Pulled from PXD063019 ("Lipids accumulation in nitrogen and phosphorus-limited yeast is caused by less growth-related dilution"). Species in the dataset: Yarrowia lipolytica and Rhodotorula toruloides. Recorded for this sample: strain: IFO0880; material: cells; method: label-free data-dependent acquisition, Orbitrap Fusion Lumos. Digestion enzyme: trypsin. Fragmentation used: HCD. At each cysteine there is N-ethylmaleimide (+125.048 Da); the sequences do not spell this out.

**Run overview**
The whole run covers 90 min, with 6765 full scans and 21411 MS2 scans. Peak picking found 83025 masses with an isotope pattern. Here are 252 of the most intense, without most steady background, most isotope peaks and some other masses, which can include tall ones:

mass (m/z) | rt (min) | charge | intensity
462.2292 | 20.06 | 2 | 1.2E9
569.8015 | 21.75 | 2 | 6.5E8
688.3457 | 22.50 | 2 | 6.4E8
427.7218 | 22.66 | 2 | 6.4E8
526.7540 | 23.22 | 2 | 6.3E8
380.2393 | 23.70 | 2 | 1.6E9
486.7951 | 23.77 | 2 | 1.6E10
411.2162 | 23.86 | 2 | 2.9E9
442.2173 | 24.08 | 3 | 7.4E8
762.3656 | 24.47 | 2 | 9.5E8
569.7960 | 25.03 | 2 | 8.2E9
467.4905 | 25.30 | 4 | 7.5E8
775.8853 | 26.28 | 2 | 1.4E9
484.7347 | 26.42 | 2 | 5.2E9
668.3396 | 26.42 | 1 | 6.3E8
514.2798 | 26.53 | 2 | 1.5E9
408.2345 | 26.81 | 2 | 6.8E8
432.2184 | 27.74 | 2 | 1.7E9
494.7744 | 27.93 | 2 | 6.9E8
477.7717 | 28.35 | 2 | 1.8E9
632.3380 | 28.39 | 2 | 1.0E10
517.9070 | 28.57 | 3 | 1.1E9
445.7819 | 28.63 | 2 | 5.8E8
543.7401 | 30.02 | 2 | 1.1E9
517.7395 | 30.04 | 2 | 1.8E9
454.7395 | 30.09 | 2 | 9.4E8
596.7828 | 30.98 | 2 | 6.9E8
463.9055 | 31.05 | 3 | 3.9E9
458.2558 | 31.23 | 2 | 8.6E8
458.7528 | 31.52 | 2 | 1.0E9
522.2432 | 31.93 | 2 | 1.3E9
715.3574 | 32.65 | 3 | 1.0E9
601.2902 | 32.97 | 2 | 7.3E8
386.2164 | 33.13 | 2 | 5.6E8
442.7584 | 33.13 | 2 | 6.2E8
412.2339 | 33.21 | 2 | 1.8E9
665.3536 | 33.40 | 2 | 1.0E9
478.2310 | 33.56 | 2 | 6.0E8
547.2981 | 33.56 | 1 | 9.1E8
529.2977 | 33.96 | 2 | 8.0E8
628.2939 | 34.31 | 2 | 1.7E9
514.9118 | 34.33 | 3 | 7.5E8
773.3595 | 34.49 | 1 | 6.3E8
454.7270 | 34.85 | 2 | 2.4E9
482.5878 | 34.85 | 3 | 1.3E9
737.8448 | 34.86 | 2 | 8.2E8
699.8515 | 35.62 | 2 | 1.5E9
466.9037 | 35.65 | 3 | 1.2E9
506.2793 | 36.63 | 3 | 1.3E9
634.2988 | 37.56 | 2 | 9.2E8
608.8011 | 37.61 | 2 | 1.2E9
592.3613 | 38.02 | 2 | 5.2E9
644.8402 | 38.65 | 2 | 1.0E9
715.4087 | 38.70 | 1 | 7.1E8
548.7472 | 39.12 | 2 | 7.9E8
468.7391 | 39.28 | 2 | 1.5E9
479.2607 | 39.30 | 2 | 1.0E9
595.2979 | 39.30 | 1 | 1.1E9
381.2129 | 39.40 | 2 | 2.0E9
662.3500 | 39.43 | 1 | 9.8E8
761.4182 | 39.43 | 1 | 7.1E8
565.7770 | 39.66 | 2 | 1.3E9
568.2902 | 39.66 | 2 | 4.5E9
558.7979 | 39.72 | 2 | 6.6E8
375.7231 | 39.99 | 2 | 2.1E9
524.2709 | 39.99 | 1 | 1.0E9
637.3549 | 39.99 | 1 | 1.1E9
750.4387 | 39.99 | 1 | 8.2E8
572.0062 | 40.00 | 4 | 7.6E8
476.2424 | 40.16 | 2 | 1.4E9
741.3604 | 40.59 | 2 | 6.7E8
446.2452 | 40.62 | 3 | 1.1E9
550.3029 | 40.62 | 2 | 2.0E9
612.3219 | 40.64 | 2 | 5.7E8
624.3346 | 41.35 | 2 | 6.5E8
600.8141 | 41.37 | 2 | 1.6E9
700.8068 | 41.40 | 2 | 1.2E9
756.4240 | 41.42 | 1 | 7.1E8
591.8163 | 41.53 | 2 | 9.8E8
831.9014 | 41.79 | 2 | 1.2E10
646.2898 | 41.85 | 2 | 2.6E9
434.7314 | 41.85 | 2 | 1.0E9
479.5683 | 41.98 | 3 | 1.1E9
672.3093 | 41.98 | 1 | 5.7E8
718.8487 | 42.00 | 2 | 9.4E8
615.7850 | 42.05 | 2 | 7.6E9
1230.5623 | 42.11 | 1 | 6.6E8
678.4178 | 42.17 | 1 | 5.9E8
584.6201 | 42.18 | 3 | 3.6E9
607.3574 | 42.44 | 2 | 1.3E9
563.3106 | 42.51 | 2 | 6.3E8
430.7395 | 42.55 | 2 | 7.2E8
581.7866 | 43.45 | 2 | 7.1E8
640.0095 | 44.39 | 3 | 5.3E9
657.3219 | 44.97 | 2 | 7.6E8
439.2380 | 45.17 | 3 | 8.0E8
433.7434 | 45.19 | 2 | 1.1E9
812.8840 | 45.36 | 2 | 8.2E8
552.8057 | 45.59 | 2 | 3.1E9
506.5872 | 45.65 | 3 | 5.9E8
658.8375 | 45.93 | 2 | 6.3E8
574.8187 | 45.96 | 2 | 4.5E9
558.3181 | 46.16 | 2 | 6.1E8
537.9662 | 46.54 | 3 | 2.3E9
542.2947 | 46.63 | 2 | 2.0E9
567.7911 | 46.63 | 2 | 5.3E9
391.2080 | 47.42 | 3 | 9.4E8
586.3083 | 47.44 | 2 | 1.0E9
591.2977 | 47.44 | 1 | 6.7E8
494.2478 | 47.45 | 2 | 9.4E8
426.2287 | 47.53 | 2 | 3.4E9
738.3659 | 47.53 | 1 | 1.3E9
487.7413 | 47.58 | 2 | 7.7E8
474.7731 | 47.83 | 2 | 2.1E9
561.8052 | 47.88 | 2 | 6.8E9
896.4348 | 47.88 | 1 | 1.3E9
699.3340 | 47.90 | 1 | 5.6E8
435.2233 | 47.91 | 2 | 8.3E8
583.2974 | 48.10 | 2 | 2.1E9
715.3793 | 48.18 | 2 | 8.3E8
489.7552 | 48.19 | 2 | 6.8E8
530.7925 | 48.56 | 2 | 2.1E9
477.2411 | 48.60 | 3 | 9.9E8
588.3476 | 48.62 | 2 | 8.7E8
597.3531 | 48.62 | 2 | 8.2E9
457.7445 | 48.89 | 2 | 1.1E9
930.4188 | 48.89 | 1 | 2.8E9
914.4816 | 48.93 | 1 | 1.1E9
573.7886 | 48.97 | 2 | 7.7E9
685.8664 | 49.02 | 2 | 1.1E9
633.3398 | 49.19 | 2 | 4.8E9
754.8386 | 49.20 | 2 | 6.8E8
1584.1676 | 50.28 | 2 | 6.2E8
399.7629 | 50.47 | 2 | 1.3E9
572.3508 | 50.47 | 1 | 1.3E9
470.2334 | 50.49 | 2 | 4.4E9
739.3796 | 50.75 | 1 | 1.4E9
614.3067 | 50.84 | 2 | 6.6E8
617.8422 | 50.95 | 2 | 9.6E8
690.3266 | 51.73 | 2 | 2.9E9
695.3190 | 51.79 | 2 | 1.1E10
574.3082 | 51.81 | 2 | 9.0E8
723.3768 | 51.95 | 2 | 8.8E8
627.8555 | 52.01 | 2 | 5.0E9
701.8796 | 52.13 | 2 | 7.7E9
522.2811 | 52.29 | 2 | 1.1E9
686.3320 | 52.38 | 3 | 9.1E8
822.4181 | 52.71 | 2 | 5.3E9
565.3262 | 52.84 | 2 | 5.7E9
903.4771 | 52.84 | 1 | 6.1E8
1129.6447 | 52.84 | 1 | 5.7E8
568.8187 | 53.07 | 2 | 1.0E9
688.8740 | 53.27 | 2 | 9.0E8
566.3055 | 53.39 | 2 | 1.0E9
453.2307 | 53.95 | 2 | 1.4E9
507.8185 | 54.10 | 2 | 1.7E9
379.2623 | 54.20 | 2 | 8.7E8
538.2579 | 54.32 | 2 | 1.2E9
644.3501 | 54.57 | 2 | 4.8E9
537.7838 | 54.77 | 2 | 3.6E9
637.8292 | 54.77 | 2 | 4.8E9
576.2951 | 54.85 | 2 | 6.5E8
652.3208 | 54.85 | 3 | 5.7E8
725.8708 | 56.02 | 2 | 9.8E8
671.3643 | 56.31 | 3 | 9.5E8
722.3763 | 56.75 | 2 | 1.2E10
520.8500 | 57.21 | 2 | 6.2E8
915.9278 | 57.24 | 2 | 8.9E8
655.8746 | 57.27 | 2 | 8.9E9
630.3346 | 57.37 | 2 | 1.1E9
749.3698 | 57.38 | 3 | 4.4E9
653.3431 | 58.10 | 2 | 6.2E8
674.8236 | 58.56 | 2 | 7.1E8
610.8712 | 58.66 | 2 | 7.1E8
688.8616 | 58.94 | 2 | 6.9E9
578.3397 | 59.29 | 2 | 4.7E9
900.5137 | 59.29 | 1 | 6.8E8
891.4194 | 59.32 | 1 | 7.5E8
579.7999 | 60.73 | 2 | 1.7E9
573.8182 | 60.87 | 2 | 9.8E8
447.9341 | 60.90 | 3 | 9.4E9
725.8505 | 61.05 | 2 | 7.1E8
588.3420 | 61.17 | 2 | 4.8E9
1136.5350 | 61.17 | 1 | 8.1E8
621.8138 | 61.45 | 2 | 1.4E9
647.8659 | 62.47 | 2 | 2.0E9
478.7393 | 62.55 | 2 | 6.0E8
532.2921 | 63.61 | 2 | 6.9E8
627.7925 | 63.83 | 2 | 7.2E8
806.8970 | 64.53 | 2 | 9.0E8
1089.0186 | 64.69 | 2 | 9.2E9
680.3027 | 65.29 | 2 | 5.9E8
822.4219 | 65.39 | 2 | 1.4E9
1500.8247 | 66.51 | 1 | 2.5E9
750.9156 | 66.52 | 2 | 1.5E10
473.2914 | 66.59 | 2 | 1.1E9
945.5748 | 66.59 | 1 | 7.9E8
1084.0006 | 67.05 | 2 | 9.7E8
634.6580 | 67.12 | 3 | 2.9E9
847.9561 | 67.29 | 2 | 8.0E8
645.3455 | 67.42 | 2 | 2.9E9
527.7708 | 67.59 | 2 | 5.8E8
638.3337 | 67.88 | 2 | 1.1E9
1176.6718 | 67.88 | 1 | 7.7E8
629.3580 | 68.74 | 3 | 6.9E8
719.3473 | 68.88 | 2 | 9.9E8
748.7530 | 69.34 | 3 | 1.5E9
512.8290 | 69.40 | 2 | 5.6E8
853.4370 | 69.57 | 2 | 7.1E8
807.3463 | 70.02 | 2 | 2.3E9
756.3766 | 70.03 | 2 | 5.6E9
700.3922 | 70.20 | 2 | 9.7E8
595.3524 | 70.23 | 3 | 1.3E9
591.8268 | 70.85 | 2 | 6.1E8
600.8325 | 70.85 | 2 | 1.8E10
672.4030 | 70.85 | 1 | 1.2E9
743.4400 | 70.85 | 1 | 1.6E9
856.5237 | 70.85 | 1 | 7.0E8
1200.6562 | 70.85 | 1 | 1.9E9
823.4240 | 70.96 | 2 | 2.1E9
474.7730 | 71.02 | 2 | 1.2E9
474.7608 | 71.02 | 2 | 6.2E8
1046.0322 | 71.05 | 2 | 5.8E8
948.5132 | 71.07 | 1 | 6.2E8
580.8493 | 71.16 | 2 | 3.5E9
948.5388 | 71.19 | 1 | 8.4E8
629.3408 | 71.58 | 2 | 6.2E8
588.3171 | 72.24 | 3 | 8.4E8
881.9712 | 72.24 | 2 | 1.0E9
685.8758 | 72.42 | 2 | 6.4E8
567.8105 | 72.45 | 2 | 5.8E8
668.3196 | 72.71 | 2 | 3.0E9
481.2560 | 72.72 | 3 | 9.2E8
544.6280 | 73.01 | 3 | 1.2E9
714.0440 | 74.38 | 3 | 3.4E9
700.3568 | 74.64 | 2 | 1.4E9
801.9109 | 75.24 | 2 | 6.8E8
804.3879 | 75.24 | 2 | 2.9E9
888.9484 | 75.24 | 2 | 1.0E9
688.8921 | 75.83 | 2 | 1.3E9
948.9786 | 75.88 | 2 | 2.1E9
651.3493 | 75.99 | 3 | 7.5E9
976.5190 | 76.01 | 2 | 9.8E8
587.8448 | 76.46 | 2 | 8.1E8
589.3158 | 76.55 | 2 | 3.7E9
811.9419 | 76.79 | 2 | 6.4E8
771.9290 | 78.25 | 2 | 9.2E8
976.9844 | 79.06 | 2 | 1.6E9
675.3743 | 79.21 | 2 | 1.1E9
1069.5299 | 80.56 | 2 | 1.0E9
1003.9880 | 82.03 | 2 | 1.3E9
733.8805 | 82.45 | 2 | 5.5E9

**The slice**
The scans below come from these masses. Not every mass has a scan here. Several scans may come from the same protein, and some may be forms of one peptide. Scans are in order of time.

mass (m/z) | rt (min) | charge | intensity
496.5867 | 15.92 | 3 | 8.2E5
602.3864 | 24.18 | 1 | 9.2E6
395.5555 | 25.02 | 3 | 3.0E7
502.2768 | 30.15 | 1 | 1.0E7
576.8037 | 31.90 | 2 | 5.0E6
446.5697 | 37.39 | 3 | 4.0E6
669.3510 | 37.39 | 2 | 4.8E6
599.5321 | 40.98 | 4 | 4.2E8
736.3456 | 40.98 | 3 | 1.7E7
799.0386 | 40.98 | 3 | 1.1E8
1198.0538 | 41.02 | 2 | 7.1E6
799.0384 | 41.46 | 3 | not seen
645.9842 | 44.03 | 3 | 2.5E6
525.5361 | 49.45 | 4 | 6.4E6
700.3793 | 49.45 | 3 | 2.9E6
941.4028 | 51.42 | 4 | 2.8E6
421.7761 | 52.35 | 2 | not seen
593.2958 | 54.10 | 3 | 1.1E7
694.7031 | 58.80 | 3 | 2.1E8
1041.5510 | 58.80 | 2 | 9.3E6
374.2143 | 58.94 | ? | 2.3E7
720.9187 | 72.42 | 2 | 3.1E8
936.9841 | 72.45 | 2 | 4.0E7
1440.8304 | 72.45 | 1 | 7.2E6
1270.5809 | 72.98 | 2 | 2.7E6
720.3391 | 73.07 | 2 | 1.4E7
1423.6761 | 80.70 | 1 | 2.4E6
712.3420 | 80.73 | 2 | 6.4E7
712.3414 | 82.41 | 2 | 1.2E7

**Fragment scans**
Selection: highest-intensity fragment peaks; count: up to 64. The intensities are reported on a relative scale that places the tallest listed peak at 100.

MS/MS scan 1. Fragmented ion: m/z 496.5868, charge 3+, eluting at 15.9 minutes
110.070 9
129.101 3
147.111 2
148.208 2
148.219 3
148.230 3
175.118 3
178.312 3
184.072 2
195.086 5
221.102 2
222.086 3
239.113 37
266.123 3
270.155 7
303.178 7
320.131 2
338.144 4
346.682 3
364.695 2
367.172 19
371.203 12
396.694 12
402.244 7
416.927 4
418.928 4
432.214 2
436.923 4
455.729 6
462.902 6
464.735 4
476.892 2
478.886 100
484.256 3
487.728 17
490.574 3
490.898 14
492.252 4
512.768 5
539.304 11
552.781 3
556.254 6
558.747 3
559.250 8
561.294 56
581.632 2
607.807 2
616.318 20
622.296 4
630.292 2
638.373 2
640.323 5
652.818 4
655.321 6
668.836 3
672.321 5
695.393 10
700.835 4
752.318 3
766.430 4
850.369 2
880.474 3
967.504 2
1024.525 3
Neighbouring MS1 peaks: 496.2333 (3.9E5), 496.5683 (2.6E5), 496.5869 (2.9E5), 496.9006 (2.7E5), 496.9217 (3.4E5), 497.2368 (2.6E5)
Candidate peptides:
  THQPGSNAGVHVGAR (0.99)
Fragment matches: 561.294 is y12++, 239.113 is b2+, 616.318 is y13-H2O++, 367.172 is b3+, 539.304 is y5+, 695.393 is y7+, 110.070 is imm(H), 303.178 is y3+, 270.155 is y5++, 402.244 is y4+, 462.902 is y14+++, 512.768 is y11++, 766.430 is y8+, 484.256 is y10++, 1024.525 is y11+, 552.781 is y12-NH3++, 175.118 is y1+, 266.123 is HQ internal, 880.474 is y9+, 638.373 is y6+, 967.504 is y10+, 221.102 is b2-H2O+

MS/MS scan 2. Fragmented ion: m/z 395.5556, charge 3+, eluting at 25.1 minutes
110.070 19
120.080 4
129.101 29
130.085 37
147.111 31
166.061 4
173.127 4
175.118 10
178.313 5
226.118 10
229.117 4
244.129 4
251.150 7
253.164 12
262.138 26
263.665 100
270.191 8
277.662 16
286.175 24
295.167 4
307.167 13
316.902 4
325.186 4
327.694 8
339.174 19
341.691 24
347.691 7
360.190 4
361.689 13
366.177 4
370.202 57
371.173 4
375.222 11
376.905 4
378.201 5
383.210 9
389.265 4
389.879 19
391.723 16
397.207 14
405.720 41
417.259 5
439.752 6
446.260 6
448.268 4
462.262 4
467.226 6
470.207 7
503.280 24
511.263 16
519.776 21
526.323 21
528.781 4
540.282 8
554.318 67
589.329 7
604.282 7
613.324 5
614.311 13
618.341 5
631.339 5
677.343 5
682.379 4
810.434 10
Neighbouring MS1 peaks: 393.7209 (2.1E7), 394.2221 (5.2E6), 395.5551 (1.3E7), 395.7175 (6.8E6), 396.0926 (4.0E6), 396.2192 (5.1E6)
Candidate peptides:
  LRFHQGALDK (0.99)
Fragment matches: 554.318 is b4+, 370.202 is b6++, 405.720 is b7++, 130.085 is y1-NH3+, 147.111 is y1+, 129.101 is y1-H2O+, 262.138 is y2+, 341.691 is b5++, 503.280 is y5+, 526.323 is a4+, 519.776 is b9++, 389.879 is p-NH3+++, 110.070 is imm(H), 511.263 is b9-NH3++, 277.662 is b4++, 397.207 is b7-NH3++, 361.689 is b6-NH3++, 614.311 is y6-NH3+, 307.167 is y6-H2O++, 253.164 is b2-NH3+, 375.222 is y3+, 810.434 is b7+, 270.191 is b2+, 446.260 is y4+, 417.259 is b3+, 631.339 is y6+, 613.324 is y6-H2O+, 462.262 is b8++, 120.080 is imm(F), 682.379 is b5+, 229.117 is LD internal, 244.129 is y2-H2O+, 389.265 is a3+

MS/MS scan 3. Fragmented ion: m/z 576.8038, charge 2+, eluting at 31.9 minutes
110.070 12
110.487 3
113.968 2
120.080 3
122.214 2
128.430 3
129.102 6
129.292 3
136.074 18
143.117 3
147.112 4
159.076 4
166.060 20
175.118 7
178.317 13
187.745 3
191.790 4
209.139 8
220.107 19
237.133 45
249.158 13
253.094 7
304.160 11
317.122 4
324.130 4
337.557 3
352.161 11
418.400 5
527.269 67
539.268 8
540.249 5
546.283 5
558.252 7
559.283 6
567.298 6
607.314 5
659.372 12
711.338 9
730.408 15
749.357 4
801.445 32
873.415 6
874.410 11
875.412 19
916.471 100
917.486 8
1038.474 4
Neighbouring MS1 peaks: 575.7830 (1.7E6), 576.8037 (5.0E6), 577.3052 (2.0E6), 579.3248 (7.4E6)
Candidate peptides:
  VHDAALLEER (0.99)
Fragment matches: 916.471 is y8+, 527.269 is y9++, 237.133 is b2+, 801.445 is y7+, 730.408 is y6+, 110.070 is imm(H), 659.372 is y5+, 352.161 is b3+, 304.160 is y2+, 209.139 is a2+, 253.094 is HD internal, 175.118 is y1+, 546.283 is y4+, 607.314 is b6+, 324.130 is HDA internal

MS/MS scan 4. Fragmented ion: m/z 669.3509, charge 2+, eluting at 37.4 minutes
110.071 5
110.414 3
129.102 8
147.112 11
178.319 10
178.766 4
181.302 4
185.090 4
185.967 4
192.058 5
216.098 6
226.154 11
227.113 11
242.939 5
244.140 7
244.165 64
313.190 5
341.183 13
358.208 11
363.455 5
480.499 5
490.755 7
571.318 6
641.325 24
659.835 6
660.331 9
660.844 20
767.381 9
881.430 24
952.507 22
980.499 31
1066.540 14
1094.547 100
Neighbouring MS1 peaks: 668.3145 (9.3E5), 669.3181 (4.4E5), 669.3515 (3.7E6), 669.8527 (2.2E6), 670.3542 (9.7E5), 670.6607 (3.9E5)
Candidate peptides:
  SRYFGGVNVNPK (0.99)
Fragment matches: 1094.547 is b10+, 244.165 is y2+, 980.499 is b9+, 881.430 is b8+, 660.844 is p-NH3++, 1066.540 is a10+, 341.183 is y3-NH3+, 226.154 is y2-H2O+, 358.208 is y3+, 227.113 is b2-NH3+, 147.112 is y1+, 767.381 is b7+, 129.102 is y1-H2O+, 490.755 is b9++, 244.140 is b2+, 571.318 is y5+

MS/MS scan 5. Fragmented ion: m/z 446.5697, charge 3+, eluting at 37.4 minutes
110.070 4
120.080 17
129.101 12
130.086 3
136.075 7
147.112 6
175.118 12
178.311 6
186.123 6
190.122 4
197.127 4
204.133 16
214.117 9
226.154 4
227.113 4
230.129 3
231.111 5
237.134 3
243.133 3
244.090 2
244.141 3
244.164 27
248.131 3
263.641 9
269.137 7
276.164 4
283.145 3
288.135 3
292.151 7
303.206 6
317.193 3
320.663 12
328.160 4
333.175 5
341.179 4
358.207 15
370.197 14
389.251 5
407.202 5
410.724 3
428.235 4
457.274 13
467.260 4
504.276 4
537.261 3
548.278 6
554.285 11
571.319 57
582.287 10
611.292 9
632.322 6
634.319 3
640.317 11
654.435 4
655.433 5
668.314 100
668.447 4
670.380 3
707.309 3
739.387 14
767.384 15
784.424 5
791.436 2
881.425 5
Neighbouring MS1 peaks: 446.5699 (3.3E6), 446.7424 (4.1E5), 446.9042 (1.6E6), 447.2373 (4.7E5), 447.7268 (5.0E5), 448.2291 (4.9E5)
Same neutral mass as scan 4, at another charge and at about the same time. Recurring here: scan 4's b2+, b7+, b8+, y1+, y2+, y3+ and y5+.
Candidate peptides:
  SRYFGGVNVNPK (0.99)
Fragment matches: 668.314 is b6+, 571.319 is y5+, 244.164 is y2+, 120.080 is imm(F), 767.384 is b7+, 358.207 is y3+, 739.387 is a7+, 457.274 is y4+, 129.101 is y1-H2O+, 640.317 is a6+, 554.285 is y5-NH3+, 611.292 is b5+, 214.117 is VN internal, 136.075 is imm(Y), 147.112 is y1+, 186.123 is VN-CO internal, 784.424 is y8+, 407.202 is b3+, 881.425 is b8+, 227.113 is b2-NH3+, 341.179 is y3-NH3+, 226.154 is y2-H2O+, 328.160 is NVN internal, 670.380 is y6+, 244.141 is b2+, 130.086 is y1-NH3+

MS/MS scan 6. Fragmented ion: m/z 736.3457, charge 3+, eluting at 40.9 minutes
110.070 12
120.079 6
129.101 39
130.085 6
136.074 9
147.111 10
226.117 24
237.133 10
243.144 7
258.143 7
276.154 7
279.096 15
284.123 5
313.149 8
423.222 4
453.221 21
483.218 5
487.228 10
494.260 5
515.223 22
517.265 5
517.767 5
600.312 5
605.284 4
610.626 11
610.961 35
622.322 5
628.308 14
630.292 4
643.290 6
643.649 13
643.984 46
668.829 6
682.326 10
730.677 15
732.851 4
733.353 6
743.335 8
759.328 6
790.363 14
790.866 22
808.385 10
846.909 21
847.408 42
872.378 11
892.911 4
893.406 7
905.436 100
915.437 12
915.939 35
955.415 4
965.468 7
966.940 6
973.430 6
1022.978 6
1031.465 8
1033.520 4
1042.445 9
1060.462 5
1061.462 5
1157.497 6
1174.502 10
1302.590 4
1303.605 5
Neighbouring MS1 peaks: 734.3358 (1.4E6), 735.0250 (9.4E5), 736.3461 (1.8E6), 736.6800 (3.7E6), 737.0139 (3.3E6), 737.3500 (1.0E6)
Candidate peptides:
  YDVHIDETSNKPGEQAFEK (0.99)
Fragment matches: 905.436 is y8+, 847.408 is y15++ isotope, 129.101 is y1-H2O+, 790.866 is y14++ isotope, 515.223 is b4+, 846.909 is y15++, 453.221 is y8++, 730.677 is p-NH3+++, 279.096 is b2+, 790.363 is y14++, 628.308 is b5+, 643.649 is y17+++, 110.070 is imm(H), 915.437 is y16++, 872.378 is b7+, 610.626 is y16+++, 147.111 is y1+, 1174.502 is b10+, 808.385 is y7+, 237.133 is VH internal, 487.228 is a4+, 136.074 is imm(Y), 1042.445 is b9-H2O+, 743.335 is b6+, 258.143 is y2-H2O+, 276.154 is y2+, 893.406 is b16++ isotope, 243.144 is NK internal, 643.290 is b11-NH3++, 973.430 is b8+, 130.085 is y1-NH3+, 733.353 is y6-H2O+, 120.079 is imm(F), 1061.462 is b9+ isotope, 1060.462 is b9+, 494.260 is y4+, 284.123 is PGE internal, 483.218 is PGEQA internal, 1303.605 is b11+ isotope, 517.767 is y9++ isotope, 517.265 is y9++, 622.322 is y5+, 600.312 is a5+, 630.292 is PGEQAF internal, 605.284 is y5-NH3+, 732.851 is y13++, 1033.520 is y9+, 955.415 is b8-H2O+, 423.222 is y3+, 892.911 is b16++, 1302.590 is b11+

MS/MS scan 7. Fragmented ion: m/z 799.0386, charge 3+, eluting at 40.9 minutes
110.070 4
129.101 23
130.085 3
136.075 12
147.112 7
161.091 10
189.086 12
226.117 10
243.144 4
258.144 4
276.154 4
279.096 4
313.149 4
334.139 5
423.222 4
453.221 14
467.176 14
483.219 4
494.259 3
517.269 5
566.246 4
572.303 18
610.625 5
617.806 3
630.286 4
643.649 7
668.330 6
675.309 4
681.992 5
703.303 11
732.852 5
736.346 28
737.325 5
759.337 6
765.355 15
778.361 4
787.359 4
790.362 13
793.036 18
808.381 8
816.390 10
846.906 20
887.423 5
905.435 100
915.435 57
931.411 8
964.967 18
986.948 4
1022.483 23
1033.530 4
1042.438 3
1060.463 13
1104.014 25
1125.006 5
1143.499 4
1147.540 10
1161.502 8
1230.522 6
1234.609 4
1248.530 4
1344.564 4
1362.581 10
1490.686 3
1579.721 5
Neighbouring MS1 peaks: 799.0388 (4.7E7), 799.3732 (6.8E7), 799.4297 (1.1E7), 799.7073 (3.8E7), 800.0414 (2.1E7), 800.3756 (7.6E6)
Compared with scan 6, the neutral mass is about 188.08 Da heavier. The two peak together, so the shorter may have broken off the longer in the ion source. Recurring here: that scan's y8+, y8++, y9+, y9++, y13++, y14++, y15++ and y16++. Shifted by that mass: scan 6's b2+ to 467.176 (b4+ here), b4+ to 703.303 (b6+ here), b5+ to 816.390 (b7+ here), b6+ to 931.411 (b8+ here), b7+ to 1060.463 (b9+ here).
Candidate peptides:
  TSYDVHIDETSNKPGEQAFEK (0.99)
Fragment matches: 905.435 is y8+, 915.435 is y16++, 736.346 is y19+++, 1104.014 is y19++, 129.101 is y1-H2O+, 1022.483 is y18++, 846.906 is y15++, 793.036 is p-H2O+++, 964.967 is y17++, 765.355 is y20+++, 453.221 is y8++, 467.176 is b4+, 1060.463 is b9+, 790.362 is y14++, 136.075 is imm(Y), 189.086 is b2+, 703.303 is b6+, 1362.581 is b12+, 161.091 is a2+, 1147.540 is y20++, 816.390 is b7+, 1161.502 is b10+, 808.381 is y7+, 931.411 is b8+, 147.112 is y1+, 668.330 is y12++, 1230.522 is b11-H2O+, 1125.006 is b20++, 681.992 is y18+++, 517.269 is y9++, 334.139 is b3-H2O+, 887.423 is y8-H2O+, 1579.721 is y14+, 732.852 is y13++, 737.325 is b13-NH3++, 1143.499 is b10-H2O+, 675.309 is a6+, 1234.609 is y11+, 423.222 is y3+, 1344.564 is b12-H2O+, 1033.530 is y9+, 110.070 is imm(H), 986.948 is b18++, 279.096 is YD internal, 276.154 is y2+, 483.219 is PGEQA internal, 258.144 is y2-H2O+, 1248.530 is b11+, 243.144 is NK internal, 630.286 is PGEQAF internal, 566.246 is b5+, 130.085 is y1-NH3+, 1490.686 is b13+, 1042.438 is b9-H2O+, 617.806 is y11++, 494.259 is y4+

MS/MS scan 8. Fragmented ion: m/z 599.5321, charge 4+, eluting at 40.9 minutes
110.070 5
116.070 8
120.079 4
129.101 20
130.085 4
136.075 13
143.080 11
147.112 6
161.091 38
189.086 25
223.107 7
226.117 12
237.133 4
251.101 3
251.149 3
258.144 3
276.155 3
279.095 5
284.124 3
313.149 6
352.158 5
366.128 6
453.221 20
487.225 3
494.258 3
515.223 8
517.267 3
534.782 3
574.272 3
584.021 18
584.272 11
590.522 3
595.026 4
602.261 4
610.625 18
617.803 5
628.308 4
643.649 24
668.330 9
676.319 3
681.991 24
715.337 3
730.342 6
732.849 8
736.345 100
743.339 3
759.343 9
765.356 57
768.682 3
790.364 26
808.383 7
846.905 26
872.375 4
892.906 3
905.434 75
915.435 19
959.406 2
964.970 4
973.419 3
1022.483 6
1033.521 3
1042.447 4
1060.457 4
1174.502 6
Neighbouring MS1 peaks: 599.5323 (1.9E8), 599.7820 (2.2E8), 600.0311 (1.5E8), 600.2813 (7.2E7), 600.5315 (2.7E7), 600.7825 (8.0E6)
The same neutral mass as scan 7, at another charge and at about the same time. Shared peaks include scan 7's y14++, y15++, y16++, y17++, y18++, y18+++, y19+++ and y20+++.
Candidate peptides:
  TSYDVHIDETSNKPGEQAFEK (0.99)
Fragment matches: 736.345 is y19+++, 905.434 is y8+, 765.356 is y20+++, 161.091 is a2+, 846.905 is y15++, 790.364 is y14++, 189.086 is b2+, 681.991 is y18+++, 643.649 is y17+++, 453.221 is y8++, 129.101 is y1-H2O+, 915.435 is y16++, 610.625 is y16+++, 136.075 is imm(Y), 668.330 is y12++, 515.223 is YDVH internal, 732.849 is y13++, 808.383 is y7+, 223.107 is SY-CO internal, 147.112 is y1+, 366.128 is SYD internal, 1022.483 is y18++, 110.070 is imm(H), 352.158 is b6++, 279.095 is YD internal, 617.803 is y11++, 964.970 is y17++, 595.026 is p-H2O++++, 120.079 is imm(F), 237.133 is VH internal, 1060.457 is b9+, 130.085 is y1-NH3+, 1042.447 is b9-H2O+, 276.155 is y2+, 1033.521 is y9+, 517.267 is y9++, 574.272 is y20++++, 284.124 is PGE internal, 251.149 is HI internal, 251.101 is SY internal, 494.258 is y4+, 258.144 is y2-H2O+

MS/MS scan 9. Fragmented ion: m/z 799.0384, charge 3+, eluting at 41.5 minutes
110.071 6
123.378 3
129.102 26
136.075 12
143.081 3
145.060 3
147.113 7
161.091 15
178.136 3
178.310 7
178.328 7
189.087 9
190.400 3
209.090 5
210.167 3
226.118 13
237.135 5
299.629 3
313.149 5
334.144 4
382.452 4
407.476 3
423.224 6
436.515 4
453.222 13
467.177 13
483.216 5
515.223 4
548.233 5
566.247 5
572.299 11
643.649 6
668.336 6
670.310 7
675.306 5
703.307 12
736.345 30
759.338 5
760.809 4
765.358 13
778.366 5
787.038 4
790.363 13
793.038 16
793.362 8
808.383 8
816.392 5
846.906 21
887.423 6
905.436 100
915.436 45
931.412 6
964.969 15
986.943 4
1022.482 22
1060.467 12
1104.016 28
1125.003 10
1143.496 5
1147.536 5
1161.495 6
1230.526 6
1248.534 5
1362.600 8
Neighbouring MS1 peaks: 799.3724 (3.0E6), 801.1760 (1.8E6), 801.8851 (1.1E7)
Same precursor as scan 7. Recurring here: that scan's y15++, y16++, y17++, y18++, y19++, y19+++, y20++ and y20+++.
Candidate peptides:
  TSYDVHIDETSNKPGEQAFEK (0.99)
Fragment matches: 905.436 is y8+, 915.436 is y16++, 736.345 is y19+++, 1104.016 is y19++, 129.102 is y1-H2O+, 1022.482 is y18++, 846.906 is y15++, 793.038 is p-H2O+++, 161.091 is a2+, 964.969 is y17++, 790.363 is y14++, 453.222 is y8++, 467.177 is b4+, 765.358 is y20+++, 1060.467 is b9+, 136.075 is imm(Y), 703.307 is b6+, 1125.003 is b20++, 189.087 is b2+, 793.362 is p-NH3+++, 808.383 is y7+, 1362.600 is b12+, 147.113 is y1+, 931.412 is b8+, 110.071 is imm(H), 1230.526 is b11-H2O+, 1161.495 is b10+, 887.423 is y8-H2O+, 668.336 is y12++, 423.224 is y3+, 1143.496 is b10-H2O+, 1147.536 is y20++, 566.247 is b5+, 675.306 is a6+, 237.135 is VH internal, 548.233 is b5-H2O+, 1248.534 is b11+, 816.392 is b7+, 483.216 is PGEQA internal, 334.144 is b3-H2O+, 986.943 is b18++, 515.223 is YDVH internal

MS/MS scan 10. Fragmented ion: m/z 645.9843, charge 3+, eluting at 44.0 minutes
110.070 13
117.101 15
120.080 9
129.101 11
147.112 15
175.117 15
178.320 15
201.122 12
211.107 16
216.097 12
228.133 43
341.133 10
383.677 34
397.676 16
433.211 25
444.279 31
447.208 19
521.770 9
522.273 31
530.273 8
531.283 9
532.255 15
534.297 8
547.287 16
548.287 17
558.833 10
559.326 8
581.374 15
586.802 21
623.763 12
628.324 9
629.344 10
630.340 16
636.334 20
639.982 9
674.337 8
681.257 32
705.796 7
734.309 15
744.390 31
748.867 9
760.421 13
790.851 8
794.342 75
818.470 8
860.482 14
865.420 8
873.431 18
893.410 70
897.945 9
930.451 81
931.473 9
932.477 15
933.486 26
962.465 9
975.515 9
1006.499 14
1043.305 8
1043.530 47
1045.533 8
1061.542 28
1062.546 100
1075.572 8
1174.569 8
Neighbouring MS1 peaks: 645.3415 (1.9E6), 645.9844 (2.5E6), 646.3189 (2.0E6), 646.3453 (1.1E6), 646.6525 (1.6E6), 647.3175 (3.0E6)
Candidate peptides:
  HSSSH[+15.9949]EIVLGENGEPLSK (0.40)
  H[+15.9949]SSSHEIVLGENGEPLSK (0.30)
  something else (0.30)
Localization is not certain.
Fragment matches, taking the likeliest candidate: 930.451 is y9+, 794.342 is b7+, 893.410 is b8+, 1043.530 is y10+, 681.257 is b6+, 522.273 is y10++, 744.390 is y7+, 444.279 is y4+, 447.208 is b8++, 873.431 is y8+, 630.340 is y6+, 397.676 is b7++, 532.255 is b10++, 147.112 is y1+, 1006.499 is b9+, 110.070 is imm(H), 201.122 is LS internal, 129.101 is y1-H2O+, 341.133 is b6++, 639.982 is p-H2O+++, 1174.569 is b11-H2O+, 865.420 is a8+

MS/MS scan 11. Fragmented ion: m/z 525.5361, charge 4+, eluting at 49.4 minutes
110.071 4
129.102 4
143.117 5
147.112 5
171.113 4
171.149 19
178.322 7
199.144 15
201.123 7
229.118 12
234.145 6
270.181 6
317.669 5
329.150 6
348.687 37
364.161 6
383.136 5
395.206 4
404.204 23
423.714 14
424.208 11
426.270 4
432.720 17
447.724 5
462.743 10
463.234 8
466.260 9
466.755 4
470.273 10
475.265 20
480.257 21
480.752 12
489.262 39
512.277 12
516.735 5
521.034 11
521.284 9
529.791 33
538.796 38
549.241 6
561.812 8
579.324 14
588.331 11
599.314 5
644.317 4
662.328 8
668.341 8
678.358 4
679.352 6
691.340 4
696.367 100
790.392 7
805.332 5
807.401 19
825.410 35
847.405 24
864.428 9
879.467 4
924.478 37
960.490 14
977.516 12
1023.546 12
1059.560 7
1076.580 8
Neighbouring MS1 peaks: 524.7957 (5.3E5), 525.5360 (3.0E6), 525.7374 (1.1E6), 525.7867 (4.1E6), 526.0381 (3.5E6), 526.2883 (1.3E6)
Candidate peptides:
  QQAHTLQGLVVVEPEHVSK (0.99)
Fragment matches: 696.367 is y6+, 489.262 is b9++, 538.796 is b10++, 924.478 is y8+, 348.687 is y6++, 825.410 is y7+, 529.791 is b10-H2O++, 847.405 is b8-NH3+, 480.257 is b9-H2O++, 171.149 is VV-CO internal, 432.720 is b8++, 199.144 is VV internal, 960.490 is b9-NH3+, 579.324 is b11-H2O++, 423.714 is b8-H2O++, 1023.546 is y9+, 229.118 is VE internal, 480.752 is b9-NH3++, 512.277 is y9++, 977.516 is b9+, 424.208 is b8-NH3++, 588.331 is b11++, 521.034 is p-H2O++++, 462.743 is y8++, 470.273 is y4+, 521.284 is p-NH3++++, 864.428 is b8+, 662.328 is b6-NH3+, 1076.580 is b10+, 561.812 is y10++, 201.123 is VE-CO internal, 1059.560 is b10-NH3+, 234.145 is y2+, 679.352 is b6+, 549.241 is b5-NH3+, 270.181 is GLV internal, 364.161 is PEH internal, 147.112 is y1+, 143.117 is GL-CO internal, 599.314 is y5+, 110.071 is imm(H), 395.206 is b7-H2O++, 129.102 is y1-H2O+, 171.113 is GL internal, 678.358 is y6-H2O+

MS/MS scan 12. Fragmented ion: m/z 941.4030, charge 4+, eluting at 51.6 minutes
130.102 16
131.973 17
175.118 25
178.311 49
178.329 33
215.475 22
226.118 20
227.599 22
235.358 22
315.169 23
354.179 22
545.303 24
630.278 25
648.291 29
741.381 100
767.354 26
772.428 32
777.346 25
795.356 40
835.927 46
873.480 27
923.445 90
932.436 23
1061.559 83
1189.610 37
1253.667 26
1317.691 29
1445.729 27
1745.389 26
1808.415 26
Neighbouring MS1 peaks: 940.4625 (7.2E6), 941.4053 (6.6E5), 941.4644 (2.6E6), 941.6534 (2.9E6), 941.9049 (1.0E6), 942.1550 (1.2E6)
Candidate peptides: no reliable match

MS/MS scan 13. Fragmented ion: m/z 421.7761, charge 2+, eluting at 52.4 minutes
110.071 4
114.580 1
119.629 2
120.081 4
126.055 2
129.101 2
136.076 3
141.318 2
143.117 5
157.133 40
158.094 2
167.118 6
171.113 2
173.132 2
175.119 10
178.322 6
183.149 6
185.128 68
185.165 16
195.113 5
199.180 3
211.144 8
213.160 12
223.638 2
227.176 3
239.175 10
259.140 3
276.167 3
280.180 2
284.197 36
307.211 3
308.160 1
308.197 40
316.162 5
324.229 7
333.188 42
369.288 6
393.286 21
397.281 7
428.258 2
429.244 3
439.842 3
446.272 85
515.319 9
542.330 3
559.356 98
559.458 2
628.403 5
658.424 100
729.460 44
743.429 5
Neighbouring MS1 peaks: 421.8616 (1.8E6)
Candidate peptides:
  LAVLIGTR (0.99)
Fragment matches: 658.424 is y6+, 559.356 is y5+, 446.272 is y4+, 185.128 is b2+, 729.460 is y7+, 333.188 is y3+, 157.133 is a2+, 284.197 is b3+, 185.165 is VL-CO internal, 213.160 is VL internal, 175.119 is y1+, 397.281 is b4+, 167.118 is b2-H2O+, 369.288 is a4+, 316.162 is y3-NH3+, 143.117 is AV-CO internal, 199.180 is LI-CO internal, 429.244 is y4-NH3+, 227.176 is LI internal, 276.167 is y2+, 542.330 is y5-NH3+, 259.140 is y2-NH3+, 280.180 is y5++, 158.094 is y1-NH3+, 428.258 is y4-H2O+, 223.638 is y4++, 171.113 is AV internal

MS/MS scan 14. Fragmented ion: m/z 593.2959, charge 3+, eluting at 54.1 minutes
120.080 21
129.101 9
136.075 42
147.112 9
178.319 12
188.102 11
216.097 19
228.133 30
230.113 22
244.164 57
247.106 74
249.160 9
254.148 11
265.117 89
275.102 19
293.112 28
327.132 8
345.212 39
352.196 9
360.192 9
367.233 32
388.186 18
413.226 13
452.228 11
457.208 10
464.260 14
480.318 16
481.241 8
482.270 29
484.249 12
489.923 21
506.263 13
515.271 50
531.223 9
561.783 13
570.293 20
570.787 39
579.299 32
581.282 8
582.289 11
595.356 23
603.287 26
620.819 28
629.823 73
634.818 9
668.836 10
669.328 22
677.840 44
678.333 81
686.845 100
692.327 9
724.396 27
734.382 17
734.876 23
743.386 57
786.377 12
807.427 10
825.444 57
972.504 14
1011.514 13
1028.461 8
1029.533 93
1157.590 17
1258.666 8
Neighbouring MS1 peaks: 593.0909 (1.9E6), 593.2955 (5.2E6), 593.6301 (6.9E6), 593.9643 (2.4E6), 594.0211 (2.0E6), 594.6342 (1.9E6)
Candidate peptides:
  EYLNTQGFTEIHTPK (0.99)
Fragment matches: 686.845 is y12++, 1029.533 is y9+, 265.117 is a2+, 678.333 is y12-NH3++, 629.823 is y11++, 244.164 is y2+, 825.444 is y7+, 743.386 is y13++, 515.271 is y9++, 677.840 is y12-H2O++, 136.075 is imm(Y), 570.787 is y10-NH3++, 345.212 is y3+, 579.299 is y10++, 228.133 is LN internal, 482.270 is y4+, 620.819 is y11-H2O++, 293.112 is b2+, 724.396 is y6+, 734.876 is y13-NH3++, 595.356 is y5+, 230.113 is TQ internal, 120.080 is imm(F), 570.293 is y10-H2O++, 275.102 is b2-H2O+, 216.097 is NT internal, 388.186 is b3-H2O+, 1157.590 is y10+, 734.382 is y13-H2O++, 464.260 is y4-H2O+, 972.504 is y8+, 506.263 is y9-H2O++, 1011.514 is y9-H2O+, 413.226 is y7++, 188.102 is NT-CO internal, 807.427 is y7-H2O+, 147.112 is y1+, 129.101 is y1-H2O+, 352.196 is IHT internal, 481.241 is TEIH internal

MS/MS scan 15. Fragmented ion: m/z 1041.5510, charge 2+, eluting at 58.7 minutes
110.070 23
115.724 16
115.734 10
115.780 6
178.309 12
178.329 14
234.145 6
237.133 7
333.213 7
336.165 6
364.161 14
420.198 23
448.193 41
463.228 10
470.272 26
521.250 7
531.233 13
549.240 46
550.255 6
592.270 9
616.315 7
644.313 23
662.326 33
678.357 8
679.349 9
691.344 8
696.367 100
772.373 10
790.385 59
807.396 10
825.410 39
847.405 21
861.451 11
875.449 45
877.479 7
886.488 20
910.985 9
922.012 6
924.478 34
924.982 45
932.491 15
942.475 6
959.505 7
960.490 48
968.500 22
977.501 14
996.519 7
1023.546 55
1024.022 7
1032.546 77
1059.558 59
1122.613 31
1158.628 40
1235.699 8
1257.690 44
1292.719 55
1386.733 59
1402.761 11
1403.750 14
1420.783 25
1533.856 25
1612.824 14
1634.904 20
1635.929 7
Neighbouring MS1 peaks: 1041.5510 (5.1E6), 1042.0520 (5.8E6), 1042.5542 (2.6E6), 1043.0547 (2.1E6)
Relative to scan 11, this peptide measures about 17.03 Da lighter. Shared peaks include scan 11's y2+, y4+, y6+, y7+, y8+ and y9+. Moved by the same mass: scan 11's b6+ to 662.326, b8+ to 847.405, b9+ to 960.490, b10+ to 1059.558.
Candidate peptides:
  [-17.0265]-QQAHTLQGLVVVEPEHVSK (0.99)
Fragment matches: 696.367 is y6+, 1032.546 is p-H2O++, 1386.733 is b13+, 790.385 is b7+, 1059.558 is b10+, 1023.546 is y9+, 1292.719 is y12+, 960.490 is b9+, 549.240 is b5+, 875.449 is b16++, 924.982 is b17++, 1257.690 is b12+, 448.193 is b4+, 1158.628 is b11+, 825.410 is y7+, 924.478 is y8+, 662.326 is b6+, 1122.613 is y10+, 470.272 is y4+, 1420.783 is y13+, 1533.856 is y14+, 644.313 is b6-H2O+, 420.198 is a4+, 110.070 is imm(H), 968.500 is b18++, 847.405 is b8+, 886.488 is y16++, 1634.904 is y15+, 932.491 is a9+, 1403.750 is y13-NH3+, 1612.824 is b15+, 364.161 is PEH internal, 531.233 is b5-H2O+, 1402.761 is y13-H2O+, 772.373 is b7-H2O+, 807.396 is y7-H2O+, 463.228 is PEHV internal, 678.357 is y6-H2O+, 1235.699 is y11+, 333.213 is y3+, 877.479 is y16-H2O++, 521.250 is a5+, 237.133 is HV internal, 942.475 is b9-H2O+, 922.012 is y17++, 234.145 is y2+

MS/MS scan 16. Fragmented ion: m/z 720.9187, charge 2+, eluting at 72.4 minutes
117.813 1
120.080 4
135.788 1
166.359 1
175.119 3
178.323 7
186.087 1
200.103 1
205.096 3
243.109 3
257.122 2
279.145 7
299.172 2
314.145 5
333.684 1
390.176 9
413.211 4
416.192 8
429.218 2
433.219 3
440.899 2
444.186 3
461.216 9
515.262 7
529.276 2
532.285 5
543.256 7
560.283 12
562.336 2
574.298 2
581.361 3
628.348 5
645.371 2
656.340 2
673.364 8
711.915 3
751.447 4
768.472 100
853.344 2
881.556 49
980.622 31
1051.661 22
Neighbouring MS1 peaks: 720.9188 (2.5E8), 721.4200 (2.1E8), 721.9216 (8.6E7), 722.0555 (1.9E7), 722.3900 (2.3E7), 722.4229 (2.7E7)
Candidate peptides:
  FGGQAVIPGNILVR (0.90)
Fragment matches: 768.472 is y7+, 881.556 is y8+, 980.622 is y9+, 1051.661 is y10+, 560.283 is b6+, 390.176 is b4+, 461.216 is b5+, 673.364 is b7+, 543.256 is b6-NH3+, 532.285 is a6+, 314.145 is GGQA internal, 120.080 is imm(F), 751.447 is y7-NH3+, 205.096 is b2+, 243.109 is GGQ internal, 444.186 is b5-NH3+, 433.219 is a5+, 711.915 is p-H2O++, 175.119 is y1+, 645.371 is a7+, 299.172 is QAV internal, 656.340 is b7-NH3+, 257.122 is GQA internal, 186.087 is GQ internal, 200.103 is QA internal

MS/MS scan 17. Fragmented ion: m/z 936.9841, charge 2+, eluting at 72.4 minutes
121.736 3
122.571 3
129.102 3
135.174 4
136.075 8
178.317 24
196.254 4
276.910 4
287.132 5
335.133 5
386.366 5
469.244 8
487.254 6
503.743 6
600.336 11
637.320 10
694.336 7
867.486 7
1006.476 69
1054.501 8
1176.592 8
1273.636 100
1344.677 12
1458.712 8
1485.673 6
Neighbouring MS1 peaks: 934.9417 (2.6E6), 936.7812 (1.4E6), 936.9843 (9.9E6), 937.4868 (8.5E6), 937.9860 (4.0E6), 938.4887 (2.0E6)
Candidate peptides:
  LSLTNAPGLPQSPSMGFR (0.90)
Fragment matches: 1273.636 is y12+, 1006.476 is y9+, 1344.677 is y13+, 600.336 is b6+, 637.320 is y12++, 1458.712 is y14+, 1176.592 is y11+, 694.336 is y6+, 867.486 is b9+, 503.743 is y9++

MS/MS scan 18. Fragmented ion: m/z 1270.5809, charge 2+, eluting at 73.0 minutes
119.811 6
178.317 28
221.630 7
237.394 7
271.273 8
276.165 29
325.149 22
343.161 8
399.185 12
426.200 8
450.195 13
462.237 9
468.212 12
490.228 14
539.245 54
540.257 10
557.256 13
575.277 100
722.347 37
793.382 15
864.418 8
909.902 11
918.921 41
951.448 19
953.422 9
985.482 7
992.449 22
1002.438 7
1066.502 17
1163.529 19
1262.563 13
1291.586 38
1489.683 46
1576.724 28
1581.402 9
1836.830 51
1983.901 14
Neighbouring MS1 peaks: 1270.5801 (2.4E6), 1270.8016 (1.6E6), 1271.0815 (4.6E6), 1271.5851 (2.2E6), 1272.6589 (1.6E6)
Candidate peptides:
  [+42.0106]-ATPSSAFPYSPTPQDSAAFPSDTR (0.99)
Fragment matches: 575.277 is y5+, 539.245 is b6-H2O+, 1836.830 is y17+, 1489.683 is y14+, 918.921 is y17++, 1291.586 is y12+, 722.347 is y6+, 276.165 is y2+, 1576.724 is y15+, 992.449 is y18++, 1163.529 is y22++, 951.448 is y9+, 793.382 is y7+, 1983.901 is y18+, 490.228 is PSSAF internal, 557.256 is b6+, 468.212 is b5-H2O+, 399.185 is b4+, 864.418 is y8+, 343.161 is PSSA internal

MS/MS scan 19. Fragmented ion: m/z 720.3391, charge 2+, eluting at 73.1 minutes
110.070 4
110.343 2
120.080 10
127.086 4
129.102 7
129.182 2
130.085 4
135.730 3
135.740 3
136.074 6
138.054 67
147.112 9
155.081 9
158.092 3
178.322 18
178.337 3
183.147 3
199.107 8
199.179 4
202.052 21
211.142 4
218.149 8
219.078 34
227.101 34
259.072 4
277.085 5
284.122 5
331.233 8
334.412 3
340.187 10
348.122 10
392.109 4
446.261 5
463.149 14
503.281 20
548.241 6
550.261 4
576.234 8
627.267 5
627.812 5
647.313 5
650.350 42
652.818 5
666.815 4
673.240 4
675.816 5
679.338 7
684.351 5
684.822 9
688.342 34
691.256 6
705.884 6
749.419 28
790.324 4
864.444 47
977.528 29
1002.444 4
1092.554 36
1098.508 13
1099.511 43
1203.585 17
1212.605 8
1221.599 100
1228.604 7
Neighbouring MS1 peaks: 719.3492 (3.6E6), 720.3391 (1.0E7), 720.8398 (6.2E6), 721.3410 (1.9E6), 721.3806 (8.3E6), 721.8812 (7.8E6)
Candidate peptides:
  AM[+15.9949]EDLDVFGDLAK (0.99)
Fragment matches: 1221.599 is y11+, 864.444 is y8+, 650.350 is y6+, 1092.554 is y10+, 219.078 is b2+, 688.342 is p-CH4SO++, 977.528 is y9+, 749.419 is y7+, 503.281 is y5+, 1203.585 is y11-H2O+, 463.149 is b4+, 348.122 is b3+, 120.080 is imm(F), 155.081 is b2-CH4SO+, 684.822 is y12++, 147.112 is y1+, 331.233 is y3+, 218.149 is y2+, 576.234 is b5+, 129.102 is y1-H2O+, 691.256 is b6+, 548.241 is a5+, 284.122 is b3-CH4SO+, 652.818 is y12-CH4SO++, 446.261 is y4+, 277.085 is M[+15.9949]E internal, 675.816 is y12-H2O++, 790.324 is b7+, 392.109 is M[+15.9949]ED internal, 673.240 is b6-H2O+, 130.085 is y1-NH3+, 259.072 is M[+15.9949]E-H2O internal

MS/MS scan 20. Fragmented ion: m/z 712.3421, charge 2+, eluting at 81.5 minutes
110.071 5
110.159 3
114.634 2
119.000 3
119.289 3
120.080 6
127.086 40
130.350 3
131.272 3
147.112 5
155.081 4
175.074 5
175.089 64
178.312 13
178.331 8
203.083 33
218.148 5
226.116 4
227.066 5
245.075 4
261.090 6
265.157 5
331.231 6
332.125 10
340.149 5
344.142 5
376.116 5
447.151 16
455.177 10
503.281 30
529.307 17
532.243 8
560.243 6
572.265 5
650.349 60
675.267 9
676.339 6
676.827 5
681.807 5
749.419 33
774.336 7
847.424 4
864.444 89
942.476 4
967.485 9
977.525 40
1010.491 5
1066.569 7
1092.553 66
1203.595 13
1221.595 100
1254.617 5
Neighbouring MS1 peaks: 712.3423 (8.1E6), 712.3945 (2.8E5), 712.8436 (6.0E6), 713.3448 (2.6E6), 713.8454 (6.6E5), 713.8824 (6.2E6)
Relative to scan 19, this peptide measures about 15.99 Da lighter. The peaks in common include that scan's y3+, y5+, y6+, y7+, y8+, y9+, y10+ and y11+. Moved by the same mass: that scan's b2+ to 203.083, b3+ to 332.125, b4+ to 447.151, b5+ to 560.243, b6+ to 675.267.
Candidate peptides:
  AMEDLDVFGDLAK (0.99)
Fragment matches: 1221.595 is y11+, 864.444 is y8+, 1092.553 is y10+, 175.089 is a2+, 650.349 is y6+, 977.525 is y9+, 749.419 is y7+, 203.083 is b2+, 503.281 is y5+, 447.151 is b4+, 1203.595 is y11-H2O+, 332.125 is b3+, 675.267 is b6+, 532.243 is a5+, 774.336 is b7+, 331.231 is y3+, 560.243 is b5+, 261.090 is ME internal, 120.080 is imm(F), 376.116 is MED internal, 344.142 is DLD internal, 676.827 is y12++, 218.148 is y2+, 147.112 is y1+, 227.066 is ED-H2O internal, 847.424 is y8-NH3+, 245.075 is ED internal

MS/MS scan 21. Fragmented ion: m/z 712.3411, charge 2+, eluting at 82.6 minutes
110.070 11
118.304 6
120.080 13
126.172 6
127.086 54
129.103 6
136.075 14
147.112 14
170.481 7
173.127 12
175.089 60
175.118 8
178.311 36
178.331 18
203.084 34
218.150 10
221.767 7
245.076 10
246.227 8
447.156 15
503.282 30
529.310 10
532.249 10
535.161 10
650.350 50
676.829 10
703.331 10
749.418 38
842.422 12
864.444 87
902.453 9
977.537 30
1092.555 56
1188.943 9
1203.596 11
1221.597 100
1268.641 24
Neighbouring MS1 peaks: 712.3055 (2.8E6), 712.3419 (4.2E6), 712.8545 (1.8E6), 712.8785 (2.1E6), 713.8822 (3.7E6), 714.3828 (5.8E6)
The same precursor as scan 20. Shared peaks include that scan's y5+, y6+, y7+, y8+, y9+, y10+, y11+ and y12++.
Candidate peptides:
  AMEDLDVFGDLAK (0.99)
Fragment matches: 1221.597 is y11+, 864.444 is y8+, 175.089 is a2+, 1092.555 is y10+, 650.350 is y6+, 749.418 is y7+, 203.084 is b2+, 503.282 is y5+, 977.537 is y9+, 447.156 is b4+, 147.112 is y1+, 120.080 is imm(F), 1203.596 is y11-H2O+, 703.331 is p-H2O++, 218.150 is y2+, 676.829 is y12++, 245.076 is ED internal, 129.103 is y1-H2O+

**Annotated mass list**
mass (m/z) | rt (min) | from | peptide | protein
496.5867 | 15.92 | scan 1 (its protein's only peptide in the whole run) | THQPGSNAGVHVGAR | Uncharacterized protein (A0A2T0AE10) (rests on one peptide)
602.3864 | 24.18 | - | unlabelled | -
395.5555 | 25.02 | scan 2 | LRFHQGALDK | non-specific serine/threonine protein kinase (A0A0K3CNL3)
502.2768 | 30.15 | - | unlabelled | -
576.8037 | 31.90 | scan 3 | VHDAALLEER | Aspartate--tRNA ligase, cytoplasmic (A0A2T0AB94)
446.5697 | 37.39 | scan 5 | SRYFGGVNVNPK | Large ribosomal subunit protein bL27m (A0A0K3C8M2)
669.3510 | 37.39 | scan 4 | SRYFGGVNVNPK | Large ribosomal subunit protein bL27m (A0A0K3C8M2)
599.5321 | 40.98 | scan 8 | TSYDVHIDETSNKPGEQAFEK | Phosphotransferase (A0A0K3C5R0)
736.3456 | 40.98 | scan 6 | YDVHIDETSNKPGEQAFEK | Phosphotransferase (A0A0K3C5R0)
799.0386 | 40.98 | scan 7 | TSYDVHIDETSNKPGEQAFEK | Phosphotransferase (A0A0K3C5R0)
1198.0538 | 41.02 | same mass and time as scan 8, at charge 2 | TSYDVHIDETSNKPGEQAFEK | Phosphotransferase (A0A0K3C5R0)
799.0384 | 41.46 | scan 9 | TSYDVHIDETSNKPGEQAFEK | Phosphotransferase (A0A0K3C5R0)
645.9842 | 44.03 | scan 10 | HSSSH[+15.9949]EIVLGENGEPLSK (only a guess) | Aspartate--tRNA ligase, cytoplasmic (A0A2T0AB94), if the peptide is right
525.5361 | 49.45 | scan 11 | QQAHTLQGLVVVEPEHVSK | Aspartate--tRNA ligase, cytoplasmic (A0A2T0AB94)
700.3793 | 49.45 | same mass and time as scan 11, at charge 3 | QQAHTLQGLVVVEPEHVSK | Aspartate--tRNA ligase, cytoplasmic (A0A2T0AB94)
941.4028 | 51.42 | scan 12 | unlabelled | -
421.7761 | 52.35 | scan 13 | LAVLIGTR | Phosphotransferase (A0A0K3C5R0)
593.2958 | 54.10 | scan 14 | EYLNTQGFTEIHTPK | Aspartate--tRNA ligase, cytoplasmic (A0A2T0AB94)
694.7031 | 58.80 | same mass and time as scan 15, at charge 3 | [-17.0265]-QQAHTLQGLVVVEPEHVSK | Aspartate--tRNA ligase, cytoplasmic (A0A2T0AB94)
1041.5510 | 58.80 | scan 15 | [-17.0265]-QQAHTLQGLVVVEPEHVSK | Aspartate--tRNA ligase, cytoplasmic (A0A2T0AB94)
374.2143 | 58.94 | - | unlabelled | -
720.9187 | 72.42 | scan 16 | FGGQAVIPGNILVR | Large ribosomal subunit protein bL27m (A0A0K3C8M2)
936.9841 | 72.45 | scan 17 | LSLTNAPGLPQSPSMGFR | non-specific serine/threonine protein kinase (A0A0K3CNL3)
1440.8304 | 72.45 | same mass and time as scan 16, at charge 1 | FGGQAVIPGNILVR | Large ribosomal subunit protein bL27m (A0A0K3C8M2)
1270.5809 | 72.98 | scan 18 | [+42.0106]-ATPSSAFPYSPTPQDSAAFPSDTR | non-specific serine/threonine protein kinase (A0A0K3CNL3)
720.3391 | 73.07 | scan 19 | AM[+15.9949]EDLDVFGDLAK | Large ribosomal subunit protein bL27m (A0A0K3C8M2)
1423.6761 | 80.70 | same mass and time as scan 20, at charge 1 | AMEDLDVFGDLAK | Large ribosomal subunit protein bL27m (A0A0K3C8M2)
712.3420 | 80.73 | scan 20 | AMEDLDVFGDLAK | Large ribosomal subunit protein bL27m (A0A0K3C8M2)
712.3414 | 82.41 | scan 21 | AMEDLDVFGDLAK | Large ribosomal subunit protein bL27m (A0A0K3C8M2)

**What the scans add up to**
- Scans 2, 17 and 18: 3 peptides of non-specific serine/threonine protein kinase (FGENESH: predicted gene_13.264, A0A0K3CNL3). These scans cover residues 2-25, 1304-1313 and 1379-1396 of its 1521 residues.
- Scans 3, 11, 14 and 15: 3 peptides of Aspartate--tRNA ligase, cytoplasmic (AAT19DRAFT_14258, A0A2T0AB94). These scans cover residues 212-230, 336-350 and 567-576 of its 636 residues. Scan 10 may belong here too.
- Scans 4, 5, 16, 19, 20 and 21: 3 peptides of Large ribosomal subunit protein bL27m (FGENESH: predicted gene_1.686, A0A0K3C8M2). These scans cover residues 62-75 and 138-162 of its 197 residues.
- Scans 6, 7, 8, 9 and 13: 3 peptides of Phosphotransferase (FGENESH: predicted gene_2.69, A0A0K3C5R0). These scans cover residues 322-342 and 423-430 of its 525 residues.